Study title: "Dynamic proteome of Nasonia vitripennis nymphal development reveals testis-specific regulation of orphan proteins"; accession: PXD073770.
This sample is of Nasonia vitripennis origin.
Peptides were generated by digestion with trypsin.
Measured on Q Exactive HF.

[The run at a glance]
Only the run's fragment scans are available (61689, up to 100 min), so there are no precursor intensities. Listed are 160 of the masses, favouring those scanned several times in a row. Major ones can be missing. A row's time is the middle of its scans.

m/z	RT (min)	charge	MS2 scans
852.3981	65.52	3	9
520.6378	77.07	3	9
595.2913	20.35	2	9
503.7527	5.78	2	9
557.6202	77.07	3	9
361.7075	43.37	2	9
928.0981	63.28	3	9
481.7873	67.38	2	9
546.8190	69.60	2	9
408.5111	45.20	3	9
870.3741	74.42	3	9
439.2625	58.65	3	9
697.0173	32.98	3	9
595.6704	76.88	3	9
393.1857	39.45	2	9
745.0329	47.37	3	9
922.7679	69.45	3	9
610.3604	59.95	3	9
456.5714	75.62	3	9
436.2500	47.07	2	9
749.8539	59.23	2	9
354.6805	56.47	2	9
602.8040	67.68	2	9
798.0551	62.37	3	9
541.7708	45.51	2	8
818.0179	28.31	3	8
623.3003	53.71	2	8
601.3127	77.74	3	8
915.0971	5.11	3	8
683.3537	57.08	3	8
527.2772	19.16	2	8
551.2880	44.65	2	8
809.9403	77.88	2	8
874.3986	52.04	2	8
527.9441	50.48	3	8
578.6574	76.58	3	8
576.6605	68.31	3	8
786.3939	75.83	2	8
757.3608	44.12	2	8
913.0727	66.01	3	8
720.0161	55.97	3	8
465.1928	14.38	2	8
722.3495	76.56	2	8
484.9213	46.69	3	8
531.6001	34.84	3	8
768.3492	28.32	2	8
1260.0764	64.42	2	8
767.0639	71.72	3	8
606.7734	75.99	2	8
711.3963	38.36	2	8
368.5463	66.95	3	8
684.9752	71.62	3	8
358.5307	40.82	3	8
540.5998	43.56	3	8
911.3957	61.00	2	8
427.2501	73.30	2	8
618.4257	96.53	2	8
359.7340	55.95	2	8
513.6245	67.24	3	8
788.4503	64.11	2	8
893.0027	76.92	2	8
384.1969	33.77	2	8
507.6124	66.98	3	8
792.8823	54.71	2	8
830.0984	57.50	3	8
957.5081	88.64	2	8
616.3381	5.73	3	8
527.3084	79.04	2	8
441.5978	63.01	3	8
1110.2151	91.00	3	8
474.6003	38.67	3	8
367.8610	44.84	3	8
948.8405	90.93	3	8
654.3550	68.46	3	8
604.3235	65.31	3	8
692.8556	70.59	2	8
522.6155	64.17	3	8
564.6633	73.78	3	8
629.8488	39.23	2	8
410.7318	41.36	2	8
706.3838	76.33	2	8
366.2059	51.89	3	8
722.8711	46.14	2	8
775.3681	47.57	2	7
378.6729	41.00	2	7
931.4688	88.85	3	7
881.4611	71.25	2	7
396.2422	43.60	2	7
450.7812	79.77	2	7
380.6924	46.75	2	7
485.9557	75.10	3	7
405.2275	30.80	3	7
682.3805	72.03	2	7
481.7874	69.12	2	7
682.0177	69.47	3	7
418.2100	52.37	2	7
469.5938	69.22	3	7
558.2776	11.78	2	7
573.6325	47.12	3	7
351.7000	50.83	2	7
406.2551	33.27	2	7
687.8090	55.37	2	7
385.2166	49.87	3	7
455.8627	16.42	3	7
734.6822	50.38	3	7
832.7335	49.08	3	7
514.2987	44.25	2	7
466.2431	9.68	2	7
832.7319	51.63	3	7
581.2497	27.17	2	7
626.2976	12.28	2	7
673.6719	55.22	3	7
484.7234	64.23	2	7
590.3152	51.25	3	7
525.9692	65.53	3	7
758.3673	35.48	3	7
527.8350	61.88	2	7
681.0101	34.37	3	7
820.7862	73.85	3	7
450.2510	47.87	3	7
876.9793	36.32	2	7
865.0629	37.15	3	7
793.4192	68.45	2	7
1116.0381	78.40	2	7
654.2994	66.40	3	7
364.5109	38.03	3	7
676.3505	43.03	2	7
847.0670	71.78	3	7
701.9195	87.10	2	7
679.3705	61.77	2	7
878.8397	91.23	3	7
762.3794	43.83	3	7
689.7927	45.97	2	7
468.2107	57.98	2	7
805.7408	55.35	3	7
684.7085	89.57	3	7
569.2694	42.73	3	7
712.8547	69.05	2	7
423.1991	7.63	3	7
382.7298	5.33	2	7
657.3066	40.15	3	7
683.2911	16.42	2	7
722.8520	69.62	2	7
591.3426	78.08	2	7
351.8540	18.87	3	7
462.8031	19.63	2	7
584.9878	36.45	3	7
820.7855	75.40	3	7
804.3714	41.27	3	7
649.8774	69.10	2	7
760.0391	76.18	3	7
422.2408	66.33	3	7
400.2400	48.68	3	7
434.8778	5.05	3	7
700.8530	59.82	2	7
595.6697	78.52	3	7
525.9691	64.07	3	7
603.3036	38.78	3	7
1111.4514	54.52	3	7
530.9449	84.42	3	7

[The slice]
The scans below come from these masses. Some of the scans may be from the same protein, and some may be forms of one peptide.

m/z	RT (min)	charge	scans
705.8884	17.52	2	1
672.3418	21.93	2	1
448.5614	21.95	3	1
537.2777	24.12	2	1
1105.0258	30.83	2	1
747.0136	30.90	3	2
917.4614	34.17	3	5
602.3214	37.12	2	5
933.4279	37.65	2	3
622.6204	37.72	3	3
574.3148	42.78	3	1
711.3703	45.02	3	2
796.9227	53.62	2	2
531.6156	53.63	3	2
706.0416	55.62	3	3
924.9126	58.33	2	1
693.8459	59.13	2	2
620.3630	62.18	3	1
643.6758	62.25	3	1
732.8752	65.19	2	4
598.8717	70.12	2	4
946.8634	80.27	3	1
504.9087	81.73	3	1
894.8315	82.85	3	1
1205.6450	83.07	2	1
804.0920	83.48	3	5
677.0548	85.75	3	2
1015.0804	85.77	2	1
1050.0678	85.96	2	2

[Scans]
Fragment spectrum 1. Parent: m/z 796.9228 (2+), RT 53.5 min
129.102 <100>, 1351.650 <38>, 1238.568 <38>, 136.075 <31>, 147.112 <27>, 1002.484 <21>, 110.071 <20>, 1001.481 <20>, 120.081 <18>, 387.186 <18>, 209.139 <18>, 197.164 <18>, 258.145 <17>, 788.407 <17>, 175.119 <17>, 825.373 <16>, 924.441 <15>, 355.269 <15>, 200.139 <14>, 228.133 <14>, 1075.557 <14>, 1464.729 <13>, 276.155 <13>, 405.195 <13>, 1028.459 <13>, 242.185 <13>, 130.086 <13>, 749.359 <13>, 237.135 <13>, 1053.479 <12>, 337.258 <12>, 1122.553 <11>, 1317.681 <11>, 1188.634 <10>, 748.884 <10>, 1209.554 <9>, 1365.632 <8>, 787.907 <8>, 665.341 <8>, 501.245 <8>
Peak labels: 129.102 is y1-H2O; 1351.650 is y11; 1238.568 is y10; 147.112 is y1; 120.081 is immonium F; 387.186 is y3-H2O; 258.145 is y2-H2O; 788.407 is precursor-NH3 2+; 825.373 is y6; 924.441 is y7; 355.269 is b3; 1075.557 is b9; 1464.729 is y12; 276.155 is y2; 405.195 is y3; 242.185 is b2; 130.086 is y1-NH3; 1053.479 is y8; 337.258 is b3-H2O; 1317.681 is b11; 1188.634 is b10; 787.907 is precursor-H2O 2+; 665.341 is y5
Call: KLIGQEVC[+57.0215]FIEEK 99%

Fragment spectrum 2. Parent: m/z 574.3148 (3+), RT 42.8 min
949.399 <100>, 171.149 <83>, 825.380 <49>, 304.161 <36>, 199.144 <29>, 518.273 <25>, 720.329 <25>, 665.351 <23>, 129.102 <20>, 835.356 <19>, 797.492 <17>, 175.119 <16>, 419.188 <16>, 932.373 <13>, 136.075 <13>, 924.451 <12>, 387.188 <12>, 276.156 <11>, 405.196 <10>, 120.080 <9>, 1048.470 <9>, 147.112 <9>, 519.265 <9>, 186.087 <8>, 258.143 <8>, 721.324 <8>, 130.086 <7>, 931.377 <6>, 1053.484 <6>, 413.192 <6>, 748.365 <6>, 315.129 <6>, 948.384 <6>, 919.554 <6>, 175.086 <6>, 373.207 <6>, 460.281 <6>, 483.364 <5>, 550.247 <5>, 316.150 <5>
Relative to scan 1, this peptide measures about 128.09 Da heavier. Recurring here: scan 1's y1, y2, y3, y5, y6, y7 and y8. Moved by the same mass: that scan's b3 to 483.364 (b4 here).
Peak labels: 825.380 is y6; 518.273 is y4; 665.351 is y5; 129.102 is b2 2+; 797.492 is b7; 924.451 is y7; 387.188 is y3-H2O; 276.156 is y2; 405.196 is y3; 120.080 is immonium F; 147.112 is y1; 258.143 is y2-H2O; 130.086 is y1-NH3; 1053.484 is y8; 413.192 is y6 2+; 315.129 is internal-GQE; 483.364 is b4
Call: KKLIGQEVC[+57.0215]FIEEK 99%

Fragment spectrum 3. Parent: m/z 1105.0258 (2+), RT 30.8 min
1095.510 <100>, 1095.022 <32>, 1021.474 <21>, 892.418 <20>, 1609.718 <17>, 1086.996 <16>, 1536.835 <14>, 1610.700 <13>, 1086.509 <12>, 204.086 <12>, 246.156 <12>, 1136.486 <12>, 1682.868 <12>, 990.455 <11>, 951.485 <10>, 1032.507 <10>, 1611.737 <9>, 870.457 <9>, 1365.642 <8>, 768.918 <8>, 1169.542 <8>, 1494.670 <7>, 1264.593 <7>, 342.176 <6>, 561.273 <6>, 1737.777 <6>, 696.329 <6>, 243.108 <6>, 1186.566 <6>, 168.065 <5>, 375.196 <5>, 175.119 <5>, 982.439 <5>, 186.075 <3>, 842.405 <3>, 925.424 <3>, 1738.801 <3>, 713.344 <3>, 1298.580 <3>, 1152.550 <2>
Peak labels: 1095.510 is precursor-NH3 2+; 1095.022 is precursor-H2O 2+; 1021.474 is y8; 892.418 is y7; 1609.718 is y13; 246.156 is y2; 1136.486 is y9; 990.455 is y16 2+; 1365.642 is y11; 1169.542 is b10-NH3; 1494.670 is y12; 1264.593 is y10; 342.176 is b3; 561.273 is y4; 1737.777 is y14; 696.329 is b6-NH3; 243.108 is internal-NQ; 1186.566 is b10; 375.196 is y3; 175.119 is y1; 842.405 is b7; 925.424 is b8-H2O; 713.344 is b6; 1298.580 is b11-NH3
Call: QVNQKDETKDEPYAWEAR selected as M+2 99%

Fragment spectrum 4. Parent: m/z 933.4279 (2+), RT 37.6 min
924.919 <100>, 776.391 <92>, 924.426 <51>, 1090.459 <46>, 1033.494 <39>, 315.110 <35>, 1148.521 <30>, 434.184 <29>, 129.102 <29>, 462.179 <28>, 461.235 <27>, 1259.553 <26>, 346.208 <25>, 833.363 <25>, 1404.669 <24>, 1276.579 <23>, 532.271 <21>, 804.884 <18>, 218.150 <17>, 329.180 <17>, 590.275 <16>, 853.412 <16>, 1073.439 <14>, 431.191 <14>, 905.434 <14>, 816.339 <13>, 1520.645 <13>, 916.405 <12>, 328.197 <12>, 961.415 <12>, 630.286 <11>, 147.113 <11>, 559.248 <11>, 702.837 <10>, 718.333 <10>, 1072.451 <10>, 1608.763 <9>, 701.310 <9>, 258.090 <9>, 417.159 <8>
Peak labels: 924.919 is precursor-NH3 2+; 776.391 is y7; 924.426 is precursor-H2O 2+; 1090.459 is b10; 1033.494 is y10; 315.110 is b3; 1148.521 is y11; 434.184 is a4; 129.102 is y1-H2O; 462.179 is b4; 461.235 is y4; 1259.553 is y12-NH3; 346.208 is y3; 833.363 is b7; 1404.669 is y13; 1276.579 is y12; 532.271 is y5; 804.884 is y15 2+; 218.150 is y2; 329.180 is y3-NH3; 590.275 is b5; 853.412 is y16 2+; 1073.439 is b10-NH3; 431.191 is internal-PFAD; 905.434 is y8; 816.339 is b7-NH3; 1520.645 is b14; 328.197 is y3-H2O; 961.415 is b9; 630.286 is internal-PFADQA; 147.113 is y1; 559.248 is internal-PFADQ; 702.837 is y13 2+; 718.333 is b6; 1072.451 is b10-H2O; 1608.763 is y15; 701.310 is b6-NH3; 258.090 is b2
Call: C[+57.0215]PGFKQDGAEPFADQAK 99%

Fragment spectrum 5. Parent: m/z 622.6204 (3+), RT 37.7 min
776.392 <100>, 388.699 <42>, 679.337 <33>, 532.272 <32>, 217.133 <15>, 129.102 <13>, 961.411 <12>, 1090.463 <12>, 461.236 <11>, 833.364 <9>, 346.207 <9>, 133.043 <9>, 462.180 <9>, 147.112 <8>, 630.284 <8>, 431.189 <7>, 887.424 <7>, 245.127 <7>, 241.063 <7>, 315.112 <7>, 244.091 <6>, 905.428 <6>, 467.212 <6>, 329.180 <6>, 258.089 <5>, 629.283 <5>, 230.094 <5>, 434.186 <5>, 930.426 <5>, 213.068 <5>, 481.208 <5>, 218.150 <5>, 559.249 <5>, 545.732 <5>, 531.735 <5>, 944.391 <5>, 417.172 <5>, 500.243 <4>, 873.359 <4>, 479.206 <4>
The same neutral mass as scan 4, in a different charge state and at about the same time. Shared peaks include scan 4's b10, y1, y2, y3, y4, y5, y7 and y8.
Peak labels: 776.392 is y7; 388.699 is y7 2+; 679.337 is y6; 532.272 is y5; 217.133 is internal-PF-CO; 129.102 is y1-H2O; 961.411 is b9; 1090.463 is b10; 461.236 is y4; 833.364 is b7; 346.207 is y3; 133.043 is a1; 462.180 is b4; 147.112 is y1; 630.284 is y12-NH3 2+; 431.189 is internal-PFAD; 887.424 is y8-H2O; 245.127 is internal-PF; 315.112 is b3; 244.091 is internal-QD; 905.428 is y8; 329.180 is y3-NH3; 258.089 is b2; 230.094 is a2; 434.186 is a4; 481.208 is b9 2+; 218.150 is y2; 559.249 is internal-PFADQ; 545.732 is b10 2+; 944.391 is b9-NH3; 873.359 is b8-NH3
Call: C[+57.0215]PGFKQDGAEPFADQAK 99%

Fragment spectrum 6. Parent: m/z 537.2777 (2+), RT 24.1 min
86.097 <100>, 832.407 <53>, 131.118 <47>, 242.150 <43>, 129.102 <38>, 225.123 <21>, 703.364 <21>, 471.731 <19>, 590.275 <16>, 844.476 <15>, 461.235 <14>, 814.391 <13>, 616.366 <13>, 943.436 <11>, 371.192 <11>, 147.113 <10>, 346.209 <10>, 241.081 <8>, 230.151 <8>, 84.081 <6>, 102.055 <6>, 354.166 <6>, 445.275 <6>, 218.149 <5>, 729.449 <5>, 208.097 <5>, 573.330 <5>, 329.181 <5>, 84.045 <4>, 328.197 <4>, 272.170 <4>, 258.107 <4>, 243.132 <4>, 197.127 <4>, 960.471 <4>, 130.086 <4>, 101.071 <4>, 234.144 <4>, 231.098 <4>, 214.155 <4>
Peak labels: 86.097 is immonium L/I; 832.407 is y7; 242.150 is b2; 129.102 is y1-H2O; 225.123 is b2-NH3; 703.364 is y6; 471.731 is y8-H2O 2+; 590.275 is y5; 461.235 is y4; 814.391 is y7-H2O; 943.436 is y8-NH3; 371.192 is b3; 147.113 is y1; 346.209 is y3; 84.081 is immonium K-NH3; 102.055 is immonium E; 354.166 is b3-NH3; 218.149 is y2; 329.181 is y3-NH3; 84.045 is immonium E-H2O; 328.197 is y3-H2O; 258.107 is internal-QE; 243.132 is internal-EL; 960.471 is y8; 130.086 is y1-NH3; 101.071 is immonium Q; 214.155 is a2
Call: LQELEDQAK 99%

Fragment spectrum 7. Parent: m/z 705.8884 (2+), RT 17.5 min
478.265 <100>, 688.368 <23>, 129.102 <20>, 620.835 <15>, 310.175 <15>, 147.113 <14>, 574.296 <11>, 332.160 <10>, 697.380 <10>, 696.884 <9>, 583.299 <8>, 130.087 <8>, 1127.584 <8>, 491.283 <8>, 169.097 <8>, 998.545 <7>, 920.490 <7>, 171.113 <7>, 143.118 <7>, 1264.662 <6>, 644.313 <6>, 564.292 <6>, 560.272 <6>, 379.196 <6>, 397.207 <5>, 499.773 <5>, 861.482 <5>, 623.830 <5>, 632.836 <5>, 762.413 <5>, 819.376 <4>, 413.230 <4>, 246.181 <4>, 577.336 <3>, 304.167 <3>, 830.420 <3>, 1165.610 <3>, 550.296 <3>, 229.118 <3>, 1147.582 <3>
Peak labels: 129.102 is y1-H2O; 620.835 is y11 2+; 147.113 is y1; 574.296 is b11-H2O 2+; 697.380 is precursor-NH3 2+; 696.884 is precursor-H2O 2+; 583.299 is b11 2+; 130.087 is y1-NH3; 1127.584 is y10; 491.283 is y5; 998.545 is y9; 920.490 is b8; 171.113 is b2; 143.118 is a2; 1264.662 is b12; 564.292 is y10 2+; 499.773 is y9 2+; 861.482 is y8; 623.830 is b12-H2O 2+; 632.836 is b12 2+; 762.413 is y7; 246.181 is y2; 1165.610 is b11; 550.296 is b5; 1147.582 is b11-H2O
Call: AVIEHVRDGSTVK 99%

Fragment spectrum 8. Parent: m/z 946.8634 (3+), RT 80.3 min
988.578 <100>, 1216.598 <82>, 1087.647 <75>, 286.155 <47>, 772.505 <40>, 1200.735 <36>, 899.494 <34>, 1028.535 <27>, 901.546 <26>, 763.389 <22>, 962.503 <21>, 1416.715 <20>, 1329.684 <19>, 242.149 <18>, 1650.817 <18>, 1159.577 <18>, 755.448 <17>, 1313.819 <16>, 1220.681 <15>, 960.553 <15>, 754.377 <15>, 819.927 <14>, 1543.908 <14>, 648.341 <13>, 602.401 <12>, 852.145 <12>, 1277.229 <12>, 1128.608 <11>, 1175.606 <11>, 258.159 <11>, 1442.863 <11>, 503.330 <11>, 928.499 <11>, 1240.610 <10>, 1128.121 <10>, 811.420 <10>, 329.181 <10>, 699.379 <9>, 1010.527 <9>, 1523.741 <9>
Peak labels: 988.578 is y9; 1087.647 is y10; 286.155 is b2; 772.505 is y7; 1200.735 is y11; 901.546 is y8; 763.389 is b14 2+; 1313.819 is y12; 1220.681 is y23 2+; 754.377 is b14-H2O 2+; 819.927 is b15 2+; 1543.908 is y14; 648.341 is b12 2+; 602.401 is y5; 1277.229 is y24 2+; 258.159 is a2; 1442.863 is y13; 503.330 is y4; 928.499 is b8; 1128.121 is y21 2+; 811.420 is b15-NH3 2+; 699.379 is b6
Call: VWLGKDQTGPNVTELLVSEGLVTVKR 99%

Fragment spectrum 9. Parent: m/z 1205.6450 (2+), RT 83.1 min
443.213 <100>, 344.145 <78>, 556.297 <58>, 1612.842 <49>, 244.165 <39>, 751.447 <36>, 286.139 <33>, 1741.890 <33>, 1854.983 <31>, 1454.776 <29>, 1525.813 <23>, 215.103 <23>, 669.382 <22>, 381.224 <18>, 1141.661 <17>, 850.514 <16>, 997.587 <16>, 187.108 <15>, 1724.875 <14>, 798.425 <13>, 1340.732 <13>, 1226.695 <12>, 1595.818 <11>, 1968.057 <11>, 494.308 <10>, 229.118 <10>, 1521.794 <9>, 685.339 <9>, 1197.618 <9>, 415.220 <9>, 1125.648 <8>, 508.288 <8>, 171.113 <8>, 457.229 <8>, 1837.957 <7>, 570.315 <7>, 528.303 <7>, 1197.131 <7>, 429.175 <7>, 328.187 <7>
Peak labels: 443.213 is b4; 344.145 is b3; 556.297 is b5; 1612.842 is y15; 244.165 is y2; 751.447 is y7; 1741.890 is y16; 1854.983 is y17; 1454.776 is y13; 1525.813 is y14; 215.103 is b2; 669.382 is b6; 381.224 is y3; 850.514 is y8; 997.587 is y9; 187.108 is a2; 1724.875 is y16-NH3; 798.425 is b7; 1340.732 is y12; 1226.695 is y11; 1595.818 is y15-NH3; 1968.057 is y18; 494.308 is y4; 229.118 is internal-VE; 415.220 is a4; 1125.648 is y10; 1837.957 is y17-NH3; 528.303 is a5; 1197.131 is precursor-NH3 2+; 328.187 is internal-VEV
Call: DVEVILESANNTQFVGSILHPK 90%

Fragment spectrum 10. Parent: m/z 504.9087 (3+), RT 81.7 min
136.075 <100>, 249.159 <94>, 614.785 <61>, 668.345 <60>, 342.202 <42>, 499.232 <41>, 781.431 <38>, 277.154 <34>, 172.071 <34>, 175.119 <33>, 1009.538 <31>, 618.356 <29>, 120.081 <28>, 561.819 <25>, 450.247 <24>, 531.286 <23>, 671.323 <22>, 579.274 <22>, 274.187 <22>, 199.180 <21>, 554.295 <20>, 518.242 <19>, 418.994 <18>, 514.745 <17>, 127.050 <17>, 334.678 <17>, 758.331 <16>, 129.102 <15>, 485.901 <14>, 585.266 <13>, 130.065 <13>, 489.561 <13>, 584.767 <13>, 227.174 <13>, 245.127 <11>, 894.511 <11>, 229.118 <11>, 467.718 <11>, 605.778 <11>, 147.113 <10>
Peak labels: 614.785 is y11 2+; 499.232 is precursor-NH3 3+; 172.071 is b2; 175.119 is y1; 120.081 is immonium F; 450.247 is y4; 671.323 is y12 2+; 579.274 is y10 2+; 485.901 is y13 3+; 605.778 is y11-H2O 2+
Call: GNIAEALLNEGFAR + a calcium ion in place of two protons (+37.947 Da) (site open) 35%

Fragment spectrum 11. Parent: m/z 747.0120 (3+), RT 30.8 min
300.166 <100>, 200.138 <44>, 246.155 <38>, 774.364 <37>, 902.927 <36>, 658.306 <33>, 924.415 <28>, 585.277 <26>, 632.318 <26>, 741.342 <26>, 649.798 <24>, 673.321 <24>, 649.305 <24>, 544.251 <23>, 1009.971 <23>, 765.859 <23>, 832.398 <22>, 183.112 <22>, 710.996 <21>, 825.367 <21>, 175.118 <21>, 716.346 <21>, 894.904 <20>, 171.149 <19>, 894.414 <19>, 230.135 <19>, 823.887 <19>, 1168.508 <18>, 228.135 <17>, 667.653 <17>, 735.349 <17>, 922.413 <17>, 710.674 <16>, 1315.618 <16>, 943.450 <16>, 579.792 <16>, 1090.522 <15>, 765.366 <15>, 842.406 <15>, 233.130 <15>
Peak labels: 200.138 is a2; 246.155 is y2; 658.306 is b11 2+; 924.415 is y7; 585.277 is b10-NH3 2+; 741.342 is precursor-NH3 3+; 649.798 is b11-NH3 2+; 649.305 is b11-H2O 2+; 825.367 is b7-NH3; 175.118 is y1; 823.887 is b14 2+; 1168.508 is y9; 228.135 is b2; 1315.618 is b11; 943.450 is b8; 842.406 is b7
Call: QVNQKDETKDEPYAW[+31.9898]EAR 25%

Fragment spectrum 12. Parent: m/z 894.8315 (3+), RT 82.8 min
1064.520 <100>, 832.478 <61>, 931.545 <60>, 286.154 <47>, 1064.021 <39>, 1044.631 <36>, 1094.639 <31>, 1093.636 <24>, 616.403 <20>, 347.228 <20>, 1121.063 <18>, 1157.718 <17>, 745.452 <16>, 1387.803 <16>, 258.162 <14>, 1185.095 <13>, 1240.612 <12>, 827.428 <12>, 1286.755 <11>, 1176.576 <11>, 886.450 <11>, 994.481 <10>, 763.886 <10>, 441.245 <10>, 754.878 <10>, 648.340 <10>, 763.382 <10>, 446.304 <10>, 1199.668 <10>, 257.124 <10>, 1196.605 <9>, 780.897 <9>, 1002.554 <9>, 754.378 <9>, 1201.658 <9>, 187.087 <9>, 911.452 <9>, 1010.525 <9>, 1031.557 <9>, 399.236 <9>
Relative to scan 8, the neutral mass is about 156.10 Da lighter. Recurring here: scan 8's b2, b12 2+ and b14 2+. Moved by the same mass: that scan's y4 to 347.228 (y3 here), y7 to 616.403 (y6 here), y8 to 745.452 (y7 here), y9 to 832.478 (y8 here), y10 to 931.545 (y9 here).
Peak labels: 832.478 is y8; 931.545 is y9; 286.154 is b2; 1044.631 is y10; 616.403 is y6; 347.228 is y3; 1157.718 is y11; 745.452 is y7; 1387.803 is y13; 258.162 is a2; 1286.755 is y12; 763.886 is b14 2+ M+1; 754.878 is b14-NH3 2+; 648.340 is b12 2+; 763.382 is b14 2+; 1196.605 is b11; 754.378 is b14-H2O 2+; 399.236 is b3
Call: VWLGKDQTGPNVTELLVSEGLVTVK 99%

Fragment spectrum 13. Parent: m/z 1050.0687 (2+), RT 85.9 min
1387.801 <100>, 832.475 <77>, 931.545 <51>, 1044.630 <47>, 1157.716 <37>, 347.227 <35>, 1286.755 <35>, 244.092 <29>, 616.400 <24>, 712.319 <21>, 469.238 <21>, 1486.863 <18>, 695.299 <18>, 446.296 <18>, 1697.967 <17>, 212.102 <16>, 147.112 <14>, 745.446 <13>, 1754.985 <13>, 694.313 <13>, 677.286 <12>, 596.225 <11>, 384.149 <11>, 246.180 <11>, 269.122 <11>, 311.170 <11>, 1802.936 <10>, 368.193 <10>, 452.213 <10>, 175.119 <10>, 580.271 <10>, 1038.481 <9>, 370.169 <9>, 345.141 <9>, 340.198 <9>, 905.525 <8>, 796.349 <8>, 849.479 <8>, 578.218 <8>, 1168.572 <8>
Against scan 12, this peptide measures about 583.35 Da lighter. The peaks in common include scan 12's y6, y7, y8, y9, y10, y11, y12 and y13.
Peak labels: 1387.801 is y13; 832.475 is y8; 931.545 is y9; 1044.630 is y10; 1157.716 is y11; 347.227 is y3; 1286.755 is y12; 244.092 is b2; 616.400 is y6; 712.319 is b7; 1486.863 is y14; 695.299 is b7-NH3; 446.296 is y4; 1697.967 is y16; 212.102 is internal-PN; 147.112 is y1; 745.446 is y7; 1754.985 is y17; 694.313 is b7-H2O; 596.225 is b6-NH3; 384.149 is b4-H2O; 246.180 is y2; 269.122 is internal-GPN; 311.170 is internal-PNV; 368.193 is internal-GPNV; 1038.481 is b10-NH3; 370.169 is internal-TGPN; 345.141 is b3; 796.349 is b8-NH3; 849.479 is y16 2+; 1168.572 is b11
Call: DQTGPNVTELLVSEGLVTVK 99%

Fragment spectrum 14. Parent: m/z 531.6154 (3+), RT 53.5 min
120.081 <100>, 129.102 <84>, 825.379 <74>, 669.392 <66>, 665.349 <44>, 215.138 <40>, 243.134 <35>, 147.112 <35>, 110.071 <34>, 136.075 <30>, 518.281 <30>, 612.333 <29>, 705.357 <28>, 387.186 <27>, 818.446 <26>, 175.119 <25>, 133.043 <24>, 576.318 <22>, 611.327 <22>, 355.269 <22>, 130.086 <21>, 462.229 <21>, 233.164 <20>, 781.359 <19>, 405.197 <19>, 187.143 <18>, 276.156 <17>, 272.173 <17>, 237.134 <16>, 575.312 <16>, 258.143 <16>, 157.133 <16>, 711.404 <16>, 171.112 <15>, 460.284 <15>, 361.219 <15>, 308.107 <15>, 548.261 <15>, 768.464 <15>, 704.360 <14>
Same neutral mass as scan 1, at another charge and at about the same time. Shared peaks include that scan's b3, y1, y2, y3, y5 and y6.
Peak labels: 120.081 is immonium F; 129.102 is y1-H2O; 825.379 is y6; 669.392 is b6; 665.349 is y5; 215.138 is internal-IE-CO; 243.134 is internal-IE; 147.112 is y1; 518.281 is y4; 387.186 is y3-H2O; 133.043 is immonium C(cam); 355.269 is b3; 130.086 is y1-NH3; 405.197 is y3; 276.156 is y2; 258.143 is y2-H2O; 171.112 is internal-IG; 308.107 is internal-C[+57.0215]F; 768.464 is b7
Call: KLIGQEVC[+57.0215]FIEEK 99%

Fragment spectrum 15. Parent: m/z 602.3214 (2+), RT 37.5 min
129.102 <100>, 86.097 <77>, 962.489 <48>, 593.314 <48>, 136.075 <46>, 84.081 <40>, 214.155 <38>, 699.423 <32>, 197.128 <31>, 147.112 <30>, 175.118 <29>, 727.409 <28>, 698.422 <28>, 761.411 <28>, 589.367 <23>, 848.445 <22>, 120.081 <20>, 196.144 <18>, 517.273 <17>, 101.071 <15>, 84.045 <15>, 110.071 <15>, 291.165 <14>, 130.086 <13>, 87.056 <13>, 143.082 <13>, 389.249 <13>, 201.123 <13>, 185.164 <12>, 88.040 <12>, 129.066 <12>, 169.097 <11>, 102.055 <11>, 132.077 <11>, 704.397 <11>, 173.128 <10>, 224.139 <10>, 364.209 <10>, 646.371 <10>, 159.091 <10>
Peak labels: 86.097 is immonium L/I; 962.489 is y9; 593.314 is precursor-H2O 2+; 214.155 is a2; 175.118 is y1; 761.411 is y7; 589.367 is y5; 848.445 is y8; 101.071 is a1; 84.045 is immonium Q-NH3; 87.056 is immonium N; 389.249 is y3; 88.040 is immonium D; 704.397 is y6; 224.139 is b2-H2O
Call: QINSGDSITIR 99%

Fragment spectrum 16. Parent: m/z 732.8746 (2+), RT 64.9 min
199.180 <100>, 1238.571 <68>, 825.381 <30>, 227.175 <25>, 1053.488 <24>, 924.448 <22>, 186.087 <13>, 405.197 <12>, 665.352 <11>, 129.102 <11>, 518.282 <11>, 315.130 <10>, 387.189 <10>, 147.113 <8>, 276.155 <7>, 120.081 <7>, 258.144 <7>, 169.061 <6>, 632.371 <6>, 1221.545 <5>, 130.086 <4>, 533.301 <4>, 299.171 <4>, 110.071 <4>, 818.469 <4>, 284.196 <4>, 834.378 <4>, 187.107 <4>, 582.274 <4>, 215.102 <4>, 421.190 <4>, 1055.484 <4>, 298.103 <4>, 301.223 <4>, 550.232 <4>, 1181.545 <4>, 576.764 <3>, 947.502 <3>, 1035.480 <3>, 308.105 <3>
Relative to scan 14, this peptide measures about 128.09 Da lighter. Recurring here: scan 14's y1, y2, y3, y4, y5 and y6. Moved by the same mass: scan 14's b3 to 227.175 (b2 here).
Peak labels: 199.180 is a2; 1238.571 is y10; 825.381 is y6; 227.175 is b2; 1053.488 is y8; 924.448 is y7; 186.087 is internal-GQ; 405.197 is y3; 665.352 is y5; 129.102 is y1-H2O; 518.282 is y4; 315.130 is internal-GQE; 387.189 is y3-H2O; 147.113 is y1; 276.155 is y2; 120.081 is immonium F; 258.144 is y2-H2O; 1221.545 is y10-NH3; 130.086 is y1-NH3; 299.171 is internal-IGQ; 284.196 is b3; 582.274 is y9-H2O 2+; 421.190 is internal-C[+57.0215]FI; 550.232 is internal-C[+57.0215]FIE; 1181.545 is y9; 1035.480 is y8-H2O; 308.105 is internal-C[+57.0215]F
Call: LIGQEVC[+57.0215]FIEEK 99%

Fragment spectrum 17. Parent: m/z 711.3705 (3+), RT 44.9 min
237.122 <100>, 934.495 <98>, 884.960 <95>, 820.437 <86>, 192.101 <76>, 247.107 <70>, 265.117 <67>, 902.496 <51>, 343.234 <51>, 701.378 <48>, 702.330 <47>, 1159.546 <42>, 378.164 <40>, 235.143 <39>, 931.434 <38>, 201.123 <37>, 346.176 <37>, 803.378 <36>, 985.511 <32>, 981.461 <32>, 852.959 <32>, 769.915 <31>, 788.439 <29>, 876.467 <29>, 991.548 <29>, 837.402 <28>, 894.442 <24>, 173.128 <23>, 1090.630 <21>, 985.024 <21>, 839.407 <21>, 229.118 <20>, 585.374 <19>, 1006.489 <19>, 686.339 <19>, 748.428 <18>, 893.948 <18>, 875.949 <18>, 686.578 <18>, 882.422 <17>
Peak labels: 237.122 is a2; 934.495 is y17 2+; 884.960 is y16 2+; 820.437 is y15 2+; 247.107 is b2-H2O; 265.117 is b2; 902.496 is y17-CH4SO 2+; 343.234 is y3; 201.123 is internal-TV; 346.176 is b3-H2O; 852.959 is y16-CH4SO 2+; 769.915 is y14 2+; 788.439 is y15-CH4SO 2+; 991.548 is y9; 173.128 is internal-TV-CO; 1090.630 is y10; 985.024 is y18 2+; 229.118 is internal-VE; 585.374 is y6; 748.428 is y7; 875.949 is y16-H2O 2+
Call: YTVETTM[+15.9949]SLVDKYGGKPVK 99%

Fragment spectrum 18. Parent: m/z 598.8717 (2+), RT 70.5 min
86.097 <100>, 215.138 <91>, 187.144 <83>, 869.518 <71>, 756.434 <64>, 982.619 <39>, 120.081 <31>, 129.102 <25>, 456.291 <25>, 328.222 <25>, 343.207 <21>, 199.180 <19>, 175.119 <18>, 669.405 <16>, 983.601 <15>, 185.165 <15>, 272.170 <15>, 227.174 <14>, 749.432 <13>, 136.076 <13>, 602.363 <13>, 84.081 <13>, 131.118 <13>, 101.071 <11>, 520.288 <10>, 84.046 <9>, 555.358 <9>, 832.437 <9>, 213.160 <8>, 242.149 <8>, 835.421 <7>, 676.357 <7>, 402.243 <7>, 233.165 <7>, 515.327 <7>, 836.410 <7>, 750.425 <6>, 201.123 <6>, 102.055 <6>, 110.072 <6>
Peak labels: 86.097 is immonium L/I; 215.138 is b2; 187.144 is a2; 869.518 is y8; 756.434 is y7; 456.291 is y4; 328.222 is b3; 343.207 is y3; 199.180 is internal-LI-CO; 175.119 is y1; 669.405 is y6; 185.165 is internal-VI-CO; 272.170 is y2; 227.174 is internal-LI; 555.358 is y5; 213.160 is internal-VI; 201.123 is internal-LS
Call: TLILSNVIAPR 99%

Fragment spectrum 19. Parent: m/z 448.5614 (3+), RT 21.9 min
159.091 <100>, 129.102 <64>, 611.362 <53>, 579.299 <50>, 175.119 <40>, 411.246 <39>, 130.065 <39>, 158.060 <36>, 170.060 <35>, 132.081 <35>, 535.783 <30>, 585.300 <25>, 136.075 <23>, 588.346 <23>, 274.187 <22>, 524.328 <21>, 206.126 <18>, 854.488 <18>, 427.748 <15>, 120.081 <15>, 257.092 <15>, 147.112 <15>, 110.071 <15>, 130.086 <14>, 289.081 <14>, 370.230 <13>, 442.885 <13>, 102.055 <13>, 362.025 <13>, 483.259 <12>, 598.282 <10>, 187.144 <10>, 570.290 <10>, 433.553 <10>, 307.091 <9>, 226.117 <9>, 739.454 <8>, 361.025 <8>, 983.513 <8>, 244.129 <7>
Peak labels: 159.091 is immonium W; 611.362 is y5; 579.299 is y10 2+; 175.119 is y1; 411.246 is y3; 535.783 is y9 2+; 274.187 is y2; 524.328 is y4; 206.126 is y3 2+; 854.488 is y7; 427.748 is y7 2+; 110.071 is immonium H; 370.230 is y6 2+; 442.885 is precursor-NH3 3+; 102.055 is immonium E; 483.259 is y8-H2O 2+; 570.290 is y10-H2O 2+; 739.454 is y6; 983.513 is y8; 244.129 is internal-DK
Call: WSSEDKSLHVR 99%

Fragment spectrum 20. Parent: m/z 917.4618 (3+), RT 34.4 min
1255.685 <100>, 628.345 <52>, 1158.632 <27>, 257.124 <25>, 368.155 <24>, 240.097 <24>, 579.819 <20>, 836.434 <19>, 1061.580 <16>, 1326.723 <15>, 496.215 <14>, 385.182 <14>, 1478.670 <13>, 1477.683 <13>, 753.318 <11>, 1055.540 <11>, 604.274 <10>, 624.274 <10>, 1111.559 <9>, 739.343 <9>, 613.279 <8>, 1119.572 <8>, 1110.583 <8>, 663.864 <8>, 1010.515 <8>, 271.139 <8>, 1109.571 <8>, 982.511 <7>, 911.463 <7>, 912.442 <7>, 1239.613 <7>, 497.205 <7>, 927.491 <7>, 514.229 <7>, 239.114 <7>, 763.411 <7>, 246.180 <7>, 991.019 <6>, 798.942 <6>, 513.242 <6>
Peak labels: 1255.685 is y11; 628.345 is y11 2+; 1158.632 is y10; 257.124 is b2; 368.155 is b3-NH3; 240.097 is b2-NH3; 579.819 is y10 2+; 836.434 is y7; 1061.580 is y9; 1326.723 is y12; 496.215 is b4-NH3; 385.182 is b3; 1478.670 is b13-NH3; 1477.683 is b13-H2O; 753.318 is b6-NH3; 1055.540 is y19 2+; 624.274 is b5-NH3; 1119.572 is y20 2+; 663.864 is y12 2+; 271.139 is internal-QAA; 982.511 is y18-NH3 2+; 911.463 is precursor-H2O 3+; 239.114 is b2-H2O; 763.411 is y14 2+; 246.180 is y2; 991.019 is y18 2+; 513.242 is b4
Call: QQQQQEQQQAAQAPPPKPC[+57.0215]YGIVK 99%

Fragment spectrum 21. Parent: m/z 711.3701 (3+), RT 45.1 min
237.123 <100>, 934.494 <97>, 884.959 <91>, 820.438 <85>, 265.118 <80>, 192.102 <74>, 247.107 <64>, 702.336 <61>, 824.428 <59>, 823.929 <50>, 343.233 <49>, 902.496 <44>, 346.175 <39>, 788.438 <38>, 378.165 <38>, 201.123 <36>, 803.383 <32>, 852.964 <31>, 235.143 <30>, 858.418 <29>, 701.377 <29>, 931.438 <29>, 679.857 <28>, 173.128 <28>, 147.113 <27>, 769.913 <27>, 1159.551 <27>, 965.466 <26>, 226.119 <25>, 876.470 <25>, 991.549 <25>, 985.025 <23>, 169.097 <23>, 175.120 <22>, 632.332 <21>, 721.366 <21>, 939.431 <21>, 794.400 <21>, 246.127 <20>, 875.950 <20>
The same precursor as scan 17 and at about the same time. Shared peaks include scan 17's b2, y3, y9, y14 2+, y15 2+, y16 2+, y17 2+ and y18 2+.
Peak labels: 237.123 is a2; 934.494 is y17 2+; 884.959 is y16 2+; 820.438 is y15 2+; 265.118 is b2; 247.107 is b2-H2O; 343.233 is y3; 902.496 is y17-CH4SO 2+; 346.175 is b3-H2O; 788.438 is y15-CH4SO 2+; 201.123 is internal-TV; 852.964 is y16-CH4SO 2+; 173.128 is internal-TV-CO; 147.113 is y1; 769.913 is y14 2+; 991.549 is y9; 985.025 is y18 2+; 875.950 is y16-H2O 2+
Call: YTVETTM[+15.9949]SLVDKYGGKPVK 90%

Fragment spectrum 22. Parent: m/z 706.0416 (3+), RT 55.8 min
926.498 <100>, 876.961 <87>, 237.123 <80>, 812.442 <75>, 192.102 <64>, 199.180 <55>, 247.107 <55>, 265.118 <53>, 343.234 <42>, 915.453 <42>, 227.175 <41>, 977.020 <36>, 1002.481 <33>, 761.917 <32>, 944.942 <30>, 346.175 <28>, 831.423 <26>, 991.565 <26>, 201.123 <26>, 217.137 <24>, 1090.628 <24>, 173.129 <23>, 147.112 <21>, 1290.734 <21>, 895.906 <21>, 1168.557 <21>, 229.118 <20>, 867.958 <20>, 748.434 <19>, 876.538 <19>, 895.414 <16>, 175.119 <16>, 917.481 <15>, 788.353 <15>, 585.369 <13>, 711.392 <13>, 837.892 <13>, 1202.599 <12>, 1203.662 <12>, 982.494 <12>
Against scan 21, the neutral mass is about 15.99 Da lighter. The peaks in common include scan 21's b2, y1, y3 and y9. Moved by the same mass, divided by the ion's charge: that scan's y14 2+ to 761.917, y15 2+ to 812.442, y16 2+ to 876.961, y17 2+ to 926.498, y18 2+ to 977.020.
Peak labels: 926.498 is y17 2+; 876.961 is y16 2+; 237.123 is a2; 812.442 is y15 2+; 247.107 is b2-H2O; 265.118 is b2; 343.234 is y3; 977.020 is y18 2+; 761.917 is y14 2+; 346.175 is b3-H2O; 991.565 is y9; 201.123 is internal-TV; 1090.628 is y10; 173.129 is internal-TV-CO; 147.112 is y1; 1290.734 is y12; 229.118 is internal-VE; 867.958 is y16-H2O 2+; 748.434 is y7; 876.538 is y8; 917.481 is y17-H2O 2+; 585.369 is y6; 711.392 is y13 2+
Call: YTVETTMSLVDKYGGKPVK 99%

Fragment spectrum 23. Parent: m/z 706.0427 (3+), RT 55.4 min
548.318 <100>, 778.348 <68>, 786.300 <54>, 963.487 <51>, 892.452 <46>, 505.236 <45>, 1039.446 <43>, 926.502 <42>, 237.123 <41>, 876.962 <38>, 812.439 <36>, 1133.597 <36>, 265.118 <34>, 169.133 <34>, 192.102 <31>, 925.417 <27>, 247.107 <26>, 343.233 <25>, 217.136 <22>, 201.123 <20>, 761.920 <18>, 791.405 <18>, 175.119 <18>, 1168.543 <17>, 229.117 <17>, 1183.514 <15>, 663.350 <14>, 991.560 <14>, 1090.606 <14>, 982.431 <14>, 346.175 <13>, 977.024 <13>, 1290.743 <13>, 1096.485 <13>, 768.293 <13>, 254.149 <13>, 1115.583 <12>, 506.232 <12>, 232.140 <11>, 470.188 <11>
The same precursor as scan 22 and at about the same time. The peaks in common include that scan's y3, y9, y12, y14 2+, y15 2+, y16 2+, y17 2+ and y18 2+.
Peak labels: 926.502 is y17 2+; 237.123 is a2; 876.962 is y16 2+; 812.439 is y15 2+; 265.118 is b2; 247.107 is b2-H2O; 343.233 is y3; 761.920 is y14 2+; 991.560 is y9; 346.175 is b3-H2O; 977.024 is y18 2+; 1290.743 is y12
Call: YTVETTMSLVDKYGGKPVK 90%
Looks chimeric with: C[+57.0215]HLNTC[+57.0215]PVGIATQDPYLR, charge 3, m/z 705.68; its peaks: 175.119 is y1; 548.318 is y4; 663.350 is y5; 786.300 is b6; 791.405 is y6; 892.452 is y7; 963.487 is y8; 1039.446 is b9; 1133.597 is y10

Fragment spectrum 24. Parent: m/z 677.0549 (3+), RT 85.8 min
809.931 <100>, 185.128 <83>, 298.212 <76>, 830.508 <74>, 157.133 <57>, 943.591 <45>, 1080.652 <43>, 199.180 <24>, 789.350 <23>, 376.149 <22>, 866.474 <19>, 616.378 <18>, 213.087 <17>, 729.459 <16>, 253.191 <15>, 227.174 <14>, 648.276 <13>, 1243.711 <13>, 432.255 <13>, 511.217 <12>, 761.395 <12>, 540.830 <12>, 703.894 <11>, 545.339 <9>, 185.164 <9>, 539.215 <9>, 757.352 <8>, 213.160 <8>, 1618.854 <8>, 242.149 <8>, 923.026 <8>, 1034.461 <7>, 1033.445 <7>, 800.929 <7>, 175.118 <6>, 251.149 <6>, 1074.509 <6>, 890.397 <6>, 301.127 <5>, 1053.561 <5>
Peak labels: 809.931 is y14 2+; 185.128 is b2; 298.212 is b3; 830.508 is y8; 157.133 is a2; 943.591 is y9; 1080.652 is y10; 199.180 is internal-LL-CO; 789.350 is internal-PDYYHI; 376.149 is internal-PDY; 866.474 is y15 2+; 616.378 is y6; 213.087 is internal-PD; 729.459 is y7; 227.174 is internal-LL; 1243.711 is y11; 432.255 is y4; 540.830 is y10 2+; 703.894 is y12 2+; 545.339 is y5; 539.215 is internal-PDYY; 1618.854 is y14; 800.929 is y14-H2O 2+; 175.118 is y1; 251.149 is internal-HI; 301.127 is internal-YH
Call: ALLLPDYYHITLAISGIR 99%

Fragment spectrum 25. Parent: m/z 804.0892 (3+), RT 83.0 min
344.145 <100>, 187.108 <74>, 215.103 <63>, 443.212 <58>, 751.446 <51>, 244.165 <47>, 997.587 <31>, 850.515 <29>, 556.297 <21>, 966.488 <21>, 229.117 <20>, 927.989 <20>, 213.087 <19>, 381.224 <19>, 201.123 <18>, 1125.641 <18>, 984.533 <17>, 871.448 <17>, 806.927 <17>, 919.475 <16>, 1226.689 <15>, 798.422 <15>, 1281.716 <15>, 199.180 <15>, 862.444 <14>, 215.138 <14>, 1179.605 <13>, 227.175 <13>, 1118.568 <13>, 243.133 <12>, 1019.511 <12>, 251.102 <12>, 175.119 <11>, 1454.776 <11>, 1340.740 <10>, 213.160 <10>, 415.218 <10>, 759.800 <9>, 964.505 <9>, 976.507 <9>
The same neutral mass as scan 9, at another charge and at about the same time. Shared peaks include scan 9's y3, y7, y8, y9, y10, y11, y12 and y13.
Peak labels: 344.145 is b3; 187.108 is a2; 215.103 is b2; 443.212 is b4; 751.446 is y7; 244.165 is y2; 997.587 is y9; 850.515 is y8; 556.297 is b5; 229.117 is internal-VE; 927.989 is y17 2+; 381.224 is y3; 201.123 is internal-SI; 1125.641 is y10; 984.533 is y18 2+; 871.448 is y16 2+; 806.927 is y15 2+; 919.475 is y17-NH3 2+; 1226.689 is y11; 798.422 is b7; 199.180 is internal-IL-CO; 862.444 is y16-H2O 2+; 215.138 is internal-LE-CO; 227.175 is internal-IL; 243.133 is internal-LE; 1454.776 is y13; 1340.740 is y12; 213.160 is internal-VI; 415.218 is a4
Call: DVEVILESANNTQFVGSILHPK 99%

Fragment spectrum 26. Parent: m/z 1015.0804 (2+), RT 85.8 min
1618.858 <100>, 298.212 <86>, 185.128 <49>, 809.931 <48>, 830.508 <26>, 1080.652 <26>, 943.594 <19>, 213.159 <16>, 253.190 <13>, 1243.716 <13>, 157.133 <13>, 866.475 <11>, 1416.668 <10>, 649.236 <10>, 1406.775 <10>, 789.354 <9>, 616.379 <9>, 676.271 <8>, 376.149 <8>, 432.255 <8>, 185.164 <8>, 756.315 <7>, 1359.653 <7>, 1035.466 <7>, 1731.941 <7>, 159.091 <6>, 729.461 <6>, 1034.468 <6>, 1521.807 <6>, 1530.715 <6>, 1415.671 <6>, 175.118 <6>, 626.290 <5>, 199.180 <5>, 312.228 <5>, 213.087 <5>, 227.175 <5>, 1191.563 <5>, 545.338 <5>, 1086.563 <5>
Same neutral mass as scan 24, at another charge and at about the same time. Recurring here: scan 24's y7, y8, y9, y10, y11, y14, y14 2+ and y15 2+.
Peak labels: 1618.858 is y14; 298.212 is b3; 185.128 is b2; 809.931 is y14 2+; 830.508 is y8; 1080.652 is y10; 943.594 is y9; 1243.716 is y11; 157.133 is a2; 866.475 is y15 2+; 1406.775 is y12; 789.354 is internal-PDYYHI; 616.379 is y6; 676.271 is internal-PDYYH; 376.149 is internal-PDY; 432.255 is y4; 1731.941 is y15; 729.461 is y7; 1521.807 is y13; 175.118 is y1; 199.180 is internal-LL-CO; 213.087 is internal-PD; 227.175 is internal-LL; 545.338 is y5; 1086.563 is b9
Call: ALLLPDYYHITLAISGIR 99%

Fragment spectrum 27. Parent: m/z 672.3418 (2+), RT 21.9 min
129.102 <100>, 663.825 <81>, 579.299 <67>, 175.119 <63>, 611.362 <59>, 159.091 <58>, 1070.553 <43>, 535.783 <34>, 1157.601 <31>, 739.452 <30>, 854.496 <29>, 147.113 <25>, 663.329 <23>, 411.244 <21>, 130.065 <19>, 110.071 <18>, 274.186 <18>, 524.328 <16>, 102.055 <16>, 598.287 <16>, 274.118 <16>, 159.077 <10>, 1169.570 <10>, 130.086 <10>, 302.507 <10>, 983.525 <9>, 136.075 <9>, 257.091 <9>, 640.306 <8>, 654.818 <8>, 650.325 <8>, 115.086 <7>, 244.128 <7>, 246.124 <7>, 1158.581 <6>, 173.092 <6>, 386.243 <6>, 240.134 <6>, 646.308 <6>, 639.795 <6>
The same neutral mass as scan 19, at another charge and at about the same time. Recurring here: scan 19's y3, y4, y5, y6, y7, y8, y9 2+ and y10 2+.
Peak labels: 663.825 is precursor-NH3 2+; 579.299 is y10 2+; 175.119 is y1; 611.362 is y5; 159.091 is immonium W; 1070.553 is y9; 535.783 is y9 2+; 1157.601 is y10; 739.452 is y6; 854.496 is y7; 663.329 is precursor-H2O 2+; 411.244 is y3; 110.071 is immonium H; 274.186 is y2; 524.328 is y4; 102.055 is immonium E; 274.118 is b2; 1169.570 is b10; 983.525 is y8; 244.128 is internal-DK; 246.124 is a2
Call: WSSEDKSLHVR 99%

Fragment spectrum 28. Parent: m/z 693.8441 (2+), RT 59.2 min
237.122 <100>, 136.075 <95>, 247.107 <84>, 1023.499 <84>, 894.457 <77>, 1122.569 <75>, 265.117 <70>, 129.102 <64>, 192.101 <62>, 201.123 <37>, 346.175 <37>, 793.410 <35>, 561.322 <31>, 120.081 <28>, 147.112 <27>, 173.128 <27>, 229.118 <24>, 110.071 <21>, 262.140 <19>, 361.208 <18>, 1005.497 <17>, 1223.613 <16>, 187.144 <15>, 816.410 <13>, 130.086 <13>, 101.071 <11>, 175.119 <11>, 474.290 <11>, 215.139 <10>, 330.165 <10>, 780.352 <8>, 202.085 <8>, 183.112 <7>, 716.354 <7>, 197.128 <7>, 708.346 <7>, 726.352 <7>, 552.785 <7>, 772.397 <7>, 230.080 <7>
Relative to scan 22, this peptide measures about 729.43 Da lighter. Shared peaks include scan 22's b2 and y1. Moved by the same mass: scan 22's y9 to 262.140 (y2 here), y10 to 361.208 (y3 here).
Peak labels: 237.122 is a2; 136.075 is immonium Y; 247.107 is b2-H2O; 1023.499 is y9; 894.457 is y8; 1122.569 is y10; 265.117 is b2; 129.102 is y1-H2O; 201.123 is internal-TV; 346.175 is b3-H2O; 793.410 is y7; 561.322 is y5; 147.112 is y1; 173.128 is internal-TV-CO; 229.118 is internal-VE; 262.140 is y2; 361.208 is y3; 1005.497 is y9-H2O; 1223.613 is y11; 130.086 is y1-NH3; 474.290 is y4; 330.165 is internal-TVE; 183.112 is internal-TV-H2O; 552.785 is y10-H2O 2+
Call: YTVETTMSLVDK 99%

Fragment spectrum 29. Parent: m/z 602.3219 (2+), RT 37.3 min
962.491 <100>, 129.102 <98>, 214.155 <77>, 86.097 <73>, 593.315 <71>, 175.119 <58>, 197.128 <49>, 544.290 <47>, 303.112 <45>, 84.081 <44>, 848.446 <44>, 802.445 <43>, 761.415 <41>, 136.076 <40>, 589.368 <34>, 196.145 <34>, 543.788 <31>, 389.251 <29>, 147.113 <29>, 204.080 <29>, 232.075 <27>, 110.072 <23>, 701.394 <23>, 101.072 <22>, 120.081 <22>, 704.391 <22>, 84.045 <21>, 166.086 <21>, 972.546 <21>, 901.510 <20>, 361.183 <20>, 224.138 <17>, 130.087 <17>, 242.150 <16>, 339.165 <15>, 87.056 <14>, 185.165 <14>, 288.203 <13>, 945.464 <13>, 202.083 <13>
Same precursor as scan 15 and at about the same time. Recurring here: scan 15's y1, y3, y5, y6, y7, y8 and y9.
Peak labels: 962.491 is y9; 214.155 is a2; 86.097 is immonium L/I; 593.315 is precursor-H2O 2+; 175.119 is y1; 848.446 is y8; 761.415 is y7; 589.368 is y5; 389.251 is y3; 101.072 is a1; 704.391 is y6; 84.045 is immonium Q-NH3; 224.138 is b2-H2O; 242.150 is b2; 339.165 is b3-NH3; 87.056 is immonium N; 288.203 is y2; 945.464 is y9-NH3; 202.083 is internal-NS
Call: QINSGDSITIR 99%

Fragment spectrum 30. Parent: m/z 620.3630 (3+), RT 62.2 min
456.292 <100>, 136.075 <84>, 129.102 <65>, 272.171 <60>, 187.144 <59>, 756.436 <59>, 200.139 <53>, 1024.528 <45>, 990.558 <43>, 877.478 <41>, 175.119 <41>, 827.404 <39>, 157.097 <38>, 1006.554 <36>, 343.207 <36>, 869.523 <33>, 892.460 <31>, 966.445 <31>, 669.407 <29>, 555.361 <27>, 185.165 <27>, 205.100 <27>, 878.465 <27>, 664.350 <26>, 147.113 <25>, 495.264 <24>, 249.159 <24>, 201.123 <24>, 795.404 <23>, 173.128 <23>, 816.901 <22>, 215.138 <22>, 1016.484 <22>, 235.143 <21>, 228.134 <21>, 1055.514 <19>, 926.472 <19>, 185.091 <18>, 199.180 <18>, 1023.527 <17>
Against scan 18, the neutral mass is about 662.34 Da heavier. Shared peaks include that scan's y1, y2, y3, y4, y5, y6, y7 and y8. Shifted by that mass: scan 18's b2 to 877.478 (b9 here), b3 to 990.558 (b10 here).
Peak labels: 456.292 is y4; 272.171 is y2; 756.436 is y7; 990.558 is b10; 877.478 is b9; 175.119 is y1; 343.207 is y3; 869.523 is y8; 669.407 is y6; 555.361 is y5
Call: GGPPPEKTLILSNVIAPR 99%

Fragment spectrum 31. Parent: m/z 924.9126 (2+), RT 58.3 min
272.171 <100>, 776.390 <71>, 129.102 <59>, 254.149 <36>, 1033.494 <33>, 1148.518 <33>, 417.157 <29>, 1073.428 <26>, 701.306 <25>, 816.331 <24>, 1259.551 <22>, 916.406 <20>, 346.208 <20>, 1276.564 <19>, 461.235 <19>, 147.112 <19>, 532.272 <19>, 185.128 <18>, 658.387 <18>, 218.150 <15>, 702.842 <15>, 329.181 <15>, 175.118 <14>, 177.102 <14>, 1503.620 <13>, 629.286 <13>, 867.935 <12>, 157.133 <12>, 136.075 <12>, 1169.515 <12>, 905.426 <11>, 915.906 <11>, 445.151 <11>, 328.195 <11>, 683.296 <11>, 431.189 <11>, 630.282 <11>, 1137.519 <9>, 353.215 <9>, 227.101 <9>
Compared with scan 5, the neutral mass is about 17.03 Da lighter. Recurring here: scan 5's y1, y2, y3, y4, y5, y7 and y8. Shifted by that mass: that scan's b4 to 445.151, b7 to 816.331, b10 to 1073.428.
Peak labels: 776.390 is y7; 129.102 is y1-H2O; 1033.494 is y10; 1148.518 is y11; 417.157 is a4; 1073.428 is b10; 701.306 is b6; 816.331 is b7; 1259.551 is y12-NH3; 916.406 is precursor-NH3 2+; 346.208 is y3; 1276.564 is y12; 461.235 is y4; 147.112 is y1; 532.272 is y5; 218.150 is y2; 702.842 is y13 2+; 329.181 is y3-NH3; 1503.620 is b14; 905.426 is y8; 915.906 is precursor-H2O 2+; 445.151 is b4; 328.195 is y3-H2O; 683.296 is b6-H2O; 431.189 is internal-PFAD; 630.282 is y12-NH3 2+; 227.101 is internal-EP
Call: C[+39.9949]PGFKQDGAEPFADQAK 70%

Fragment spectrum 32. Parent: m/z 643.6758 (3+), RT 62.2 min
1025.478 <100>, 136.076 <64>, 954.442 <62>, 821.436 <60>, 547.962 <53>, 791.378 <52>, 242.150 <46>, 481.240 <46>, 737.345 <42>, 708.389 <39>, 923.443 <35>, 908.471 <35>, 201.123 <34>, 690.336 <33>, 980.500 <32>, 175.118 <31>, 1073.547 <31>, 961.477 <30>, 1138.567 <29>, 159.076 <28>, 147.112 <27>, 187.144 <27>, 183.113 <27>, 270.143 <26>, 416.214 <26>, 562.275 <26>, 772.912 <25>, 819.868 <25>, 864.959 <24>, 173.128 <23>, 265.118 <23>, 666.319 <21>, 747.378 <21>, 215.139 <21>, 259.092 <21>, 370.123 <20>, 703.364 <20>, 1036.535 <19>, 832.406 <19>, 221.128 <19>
Compared with scan 6, this peptide measures about 855.46 Da heavier. Shared peaks include scan 6's y1, y6 and y7.
Peak labels: 821.436 is y14 2+; 547.962 is y14 3+; 708.389 is y12 2+; 908.471 is y16 2+; 201.123 is b2; 1073.547 is y9; 147.112 is y1; 183.113 is b2-H2O; 270.143 is b3-H2O; 772.912 is y13 2+; 864.959 is y15 2+; 173.128 is a2; 703.364 is y6; 832.406 is y7
Call: ISSPELTKLQELEDQAK 99%
Looks chimeric with: SALQEEMIAYTQSHYR, charge 3, m/z 642.97; its peaks: 159.076 is b2; 175.118 is y1; 562.275 is y4; 690.336 is y5; 791.378 is y6; 954.442 is y7; 1025.478 is y8; 1138.567 is y9

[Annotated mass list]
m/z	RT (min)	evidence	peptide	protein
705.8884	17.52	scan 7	AVIEHVRDGSTVK	Staphylococcal nuclease domain-containing protein 1 (A0A7M7H6T8)
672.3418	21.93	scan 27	WSSEDKSLHVR	Staphylococcal nuclease domain-containing protein 1 (A0A7M7H6T8)
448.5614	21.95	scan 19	WSSEDKSLHVR	Staphylococcal nuclease domain-containing protein 1 (A0A7M7H6T8)
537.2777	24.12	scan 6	LQELEDQAK	Staphylococcal nuclease domain-containing protein 1 (A0A7M7H6T8)
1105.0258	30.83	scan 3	QVNQKDETKDEPYAWEAR selected as M+2	Staphylococcal nuclease domain-containing protein 1 (A0A7M7H6T8)
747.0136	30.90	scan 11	QVNQKDETKDEPYAW[+31.9898]EAR (only a guess)	Staphylococcal nuclease domain-containing protein 1 (A0A7M7H6T8), if the peptide is right
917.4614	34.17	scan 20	QQQQQEQQQAAQAPPPKPC[+57.0215]YGIVK	Staphylococcal nuclease domain-containing protein 1 (A0A7M7H6T8)
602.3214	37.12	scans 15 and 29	QINSGDSITIR	Staphylococcal nuclease domain-containing protein 1 (A0A7M7H6T8)
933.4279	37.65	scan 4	C[+57.0215]PGFKQDGAEPFADQAK	Staphylococcal nuclease domain-containing protein 1 (A0A7M7H6T8)
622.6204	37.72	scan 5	C[+57.0215]PGFKQDGAEPFADQAK	Staphylococcal nuclease domain-containing protein 1 (A0A7M7H6T8)
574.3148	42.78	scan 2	KKLIGQEVC[+57.0215]FIEEK	Staphylococcal nuclease domain-containing protein 1 (A0A7M7H6T8)
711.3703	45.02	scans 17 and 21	YTVETTM[+15.9949]SLVDKYGGKPVK	Staphylococcal nuclease domain-containing protein 1 (A0A7M7H6T8)
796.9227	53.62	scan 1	KLIGQEVC[+57.0215]FIEEK	Staphylococcal nuclease domain-containing protein 1 (A0A7M7H6T8)
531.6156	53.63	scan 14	KLIGQEVC[+57.0215]FIEEK	Staphylococcal nuclease domain-containing protein 1 (A0A7M7H6T8)
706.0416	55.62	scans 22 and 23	YTVETTMSLVDKYGGKPVK	Staphylococcal nuclease domain-containing protein 1 (A0A7M7H6T8)
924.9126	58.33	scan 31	C[+39.9949]PGFKQDGAEPFADQAK (uncertain)	Staphylococcal nuclease domain-containing protein 1 (A0A7M7H6T8), if the peptide is right
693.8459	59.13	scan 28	YTVETTMSLVDK	Staphylococcal nuclease domain-containing protein 1 (A0A7M7H6T8)
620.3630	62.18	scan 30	GGPPPEKTLILSNVIAPR	Staphylococcal nuclease domain-containing protein 1 (A0A7M7H6T8)
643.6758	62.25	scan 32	ISSPELTKLQELEDQAK	Staphylococcal nuclease domain-containing protein 1 (A0A7M7H6T8)
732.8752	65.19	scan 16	LIGQEVC[+57.0215]FIEEK	Staphylococcal nuclease domain-containing protein 1 (A0A7M7H6T8)
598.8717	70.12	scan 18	TLILSNVIAPR	Staphylococcal nuclease domain-containing protein 1 (A0A7M7H6T8)
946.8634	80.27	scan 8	VWLGKDQTGPNVTELLVSEGLVTVKR	Staphylococcal nuclease domain-containing protein 1 (A0A7M7H6T8)
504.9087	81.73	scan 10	GNIAEALLNEGFAR with a calcium ion in place of two protons (+37.947 Da) (unlocalised) (only a guess)	Staphylococcal nuclease domain-containing protein 1 (A0A7M7H6T8), if the peptide is right
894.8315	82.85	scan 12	VWLGKDQTGPNVTELLVSEGLVTVK	Staphylococcal nuclease domain-containing protein 1 (A0A7M7H6T8)
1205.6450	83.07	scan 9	DVEVILESANNTQFVGSILHPK	Staphylococcal nuclease domain-containing protein 1 (A0A7M7H6T8)
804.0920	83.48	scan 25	DVEVILESANNTQFVGSILHPK	Staphylococcal nuclease domain-containing protein 1 (A0A7M7H6T8)
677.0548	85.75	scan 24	ALLLPDYYHITLAISGIR	Staphylococcal nuclease domain-containing protein 1 (A0A7M7H6T8)
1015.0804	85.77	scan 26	ALLLPDYYHITLAISGIR	Staphylococcal nuclease domain-containing protein 1 (A0A7M7H6T8)
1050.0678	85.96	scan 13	DQTGPNVTELLVSEGLVTVK	Staphylococcal nuclease domain-containing protein 1 (A0A7M7H6T8)

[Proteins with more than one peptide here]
- Scans 1, 2, 3, 4, 5, 6, 7, 8, 9, 12, 13, 14, 15, 16, 17, 18, 19, 20, 21, 22, 23, 24, 25, 26, 27, 28, 29, 30 and 32: 20 peptides of Staphylococcal nuclease domain-containing protein 1 (A0A7M7H6T8). These scans cover residues 6-40, 45-62, 67-84, 89-102, 113-138, 142-158, 165-175, 179-245 and 256-277 of its 905 residues. Scans 10, 11 and 31 may belong here too.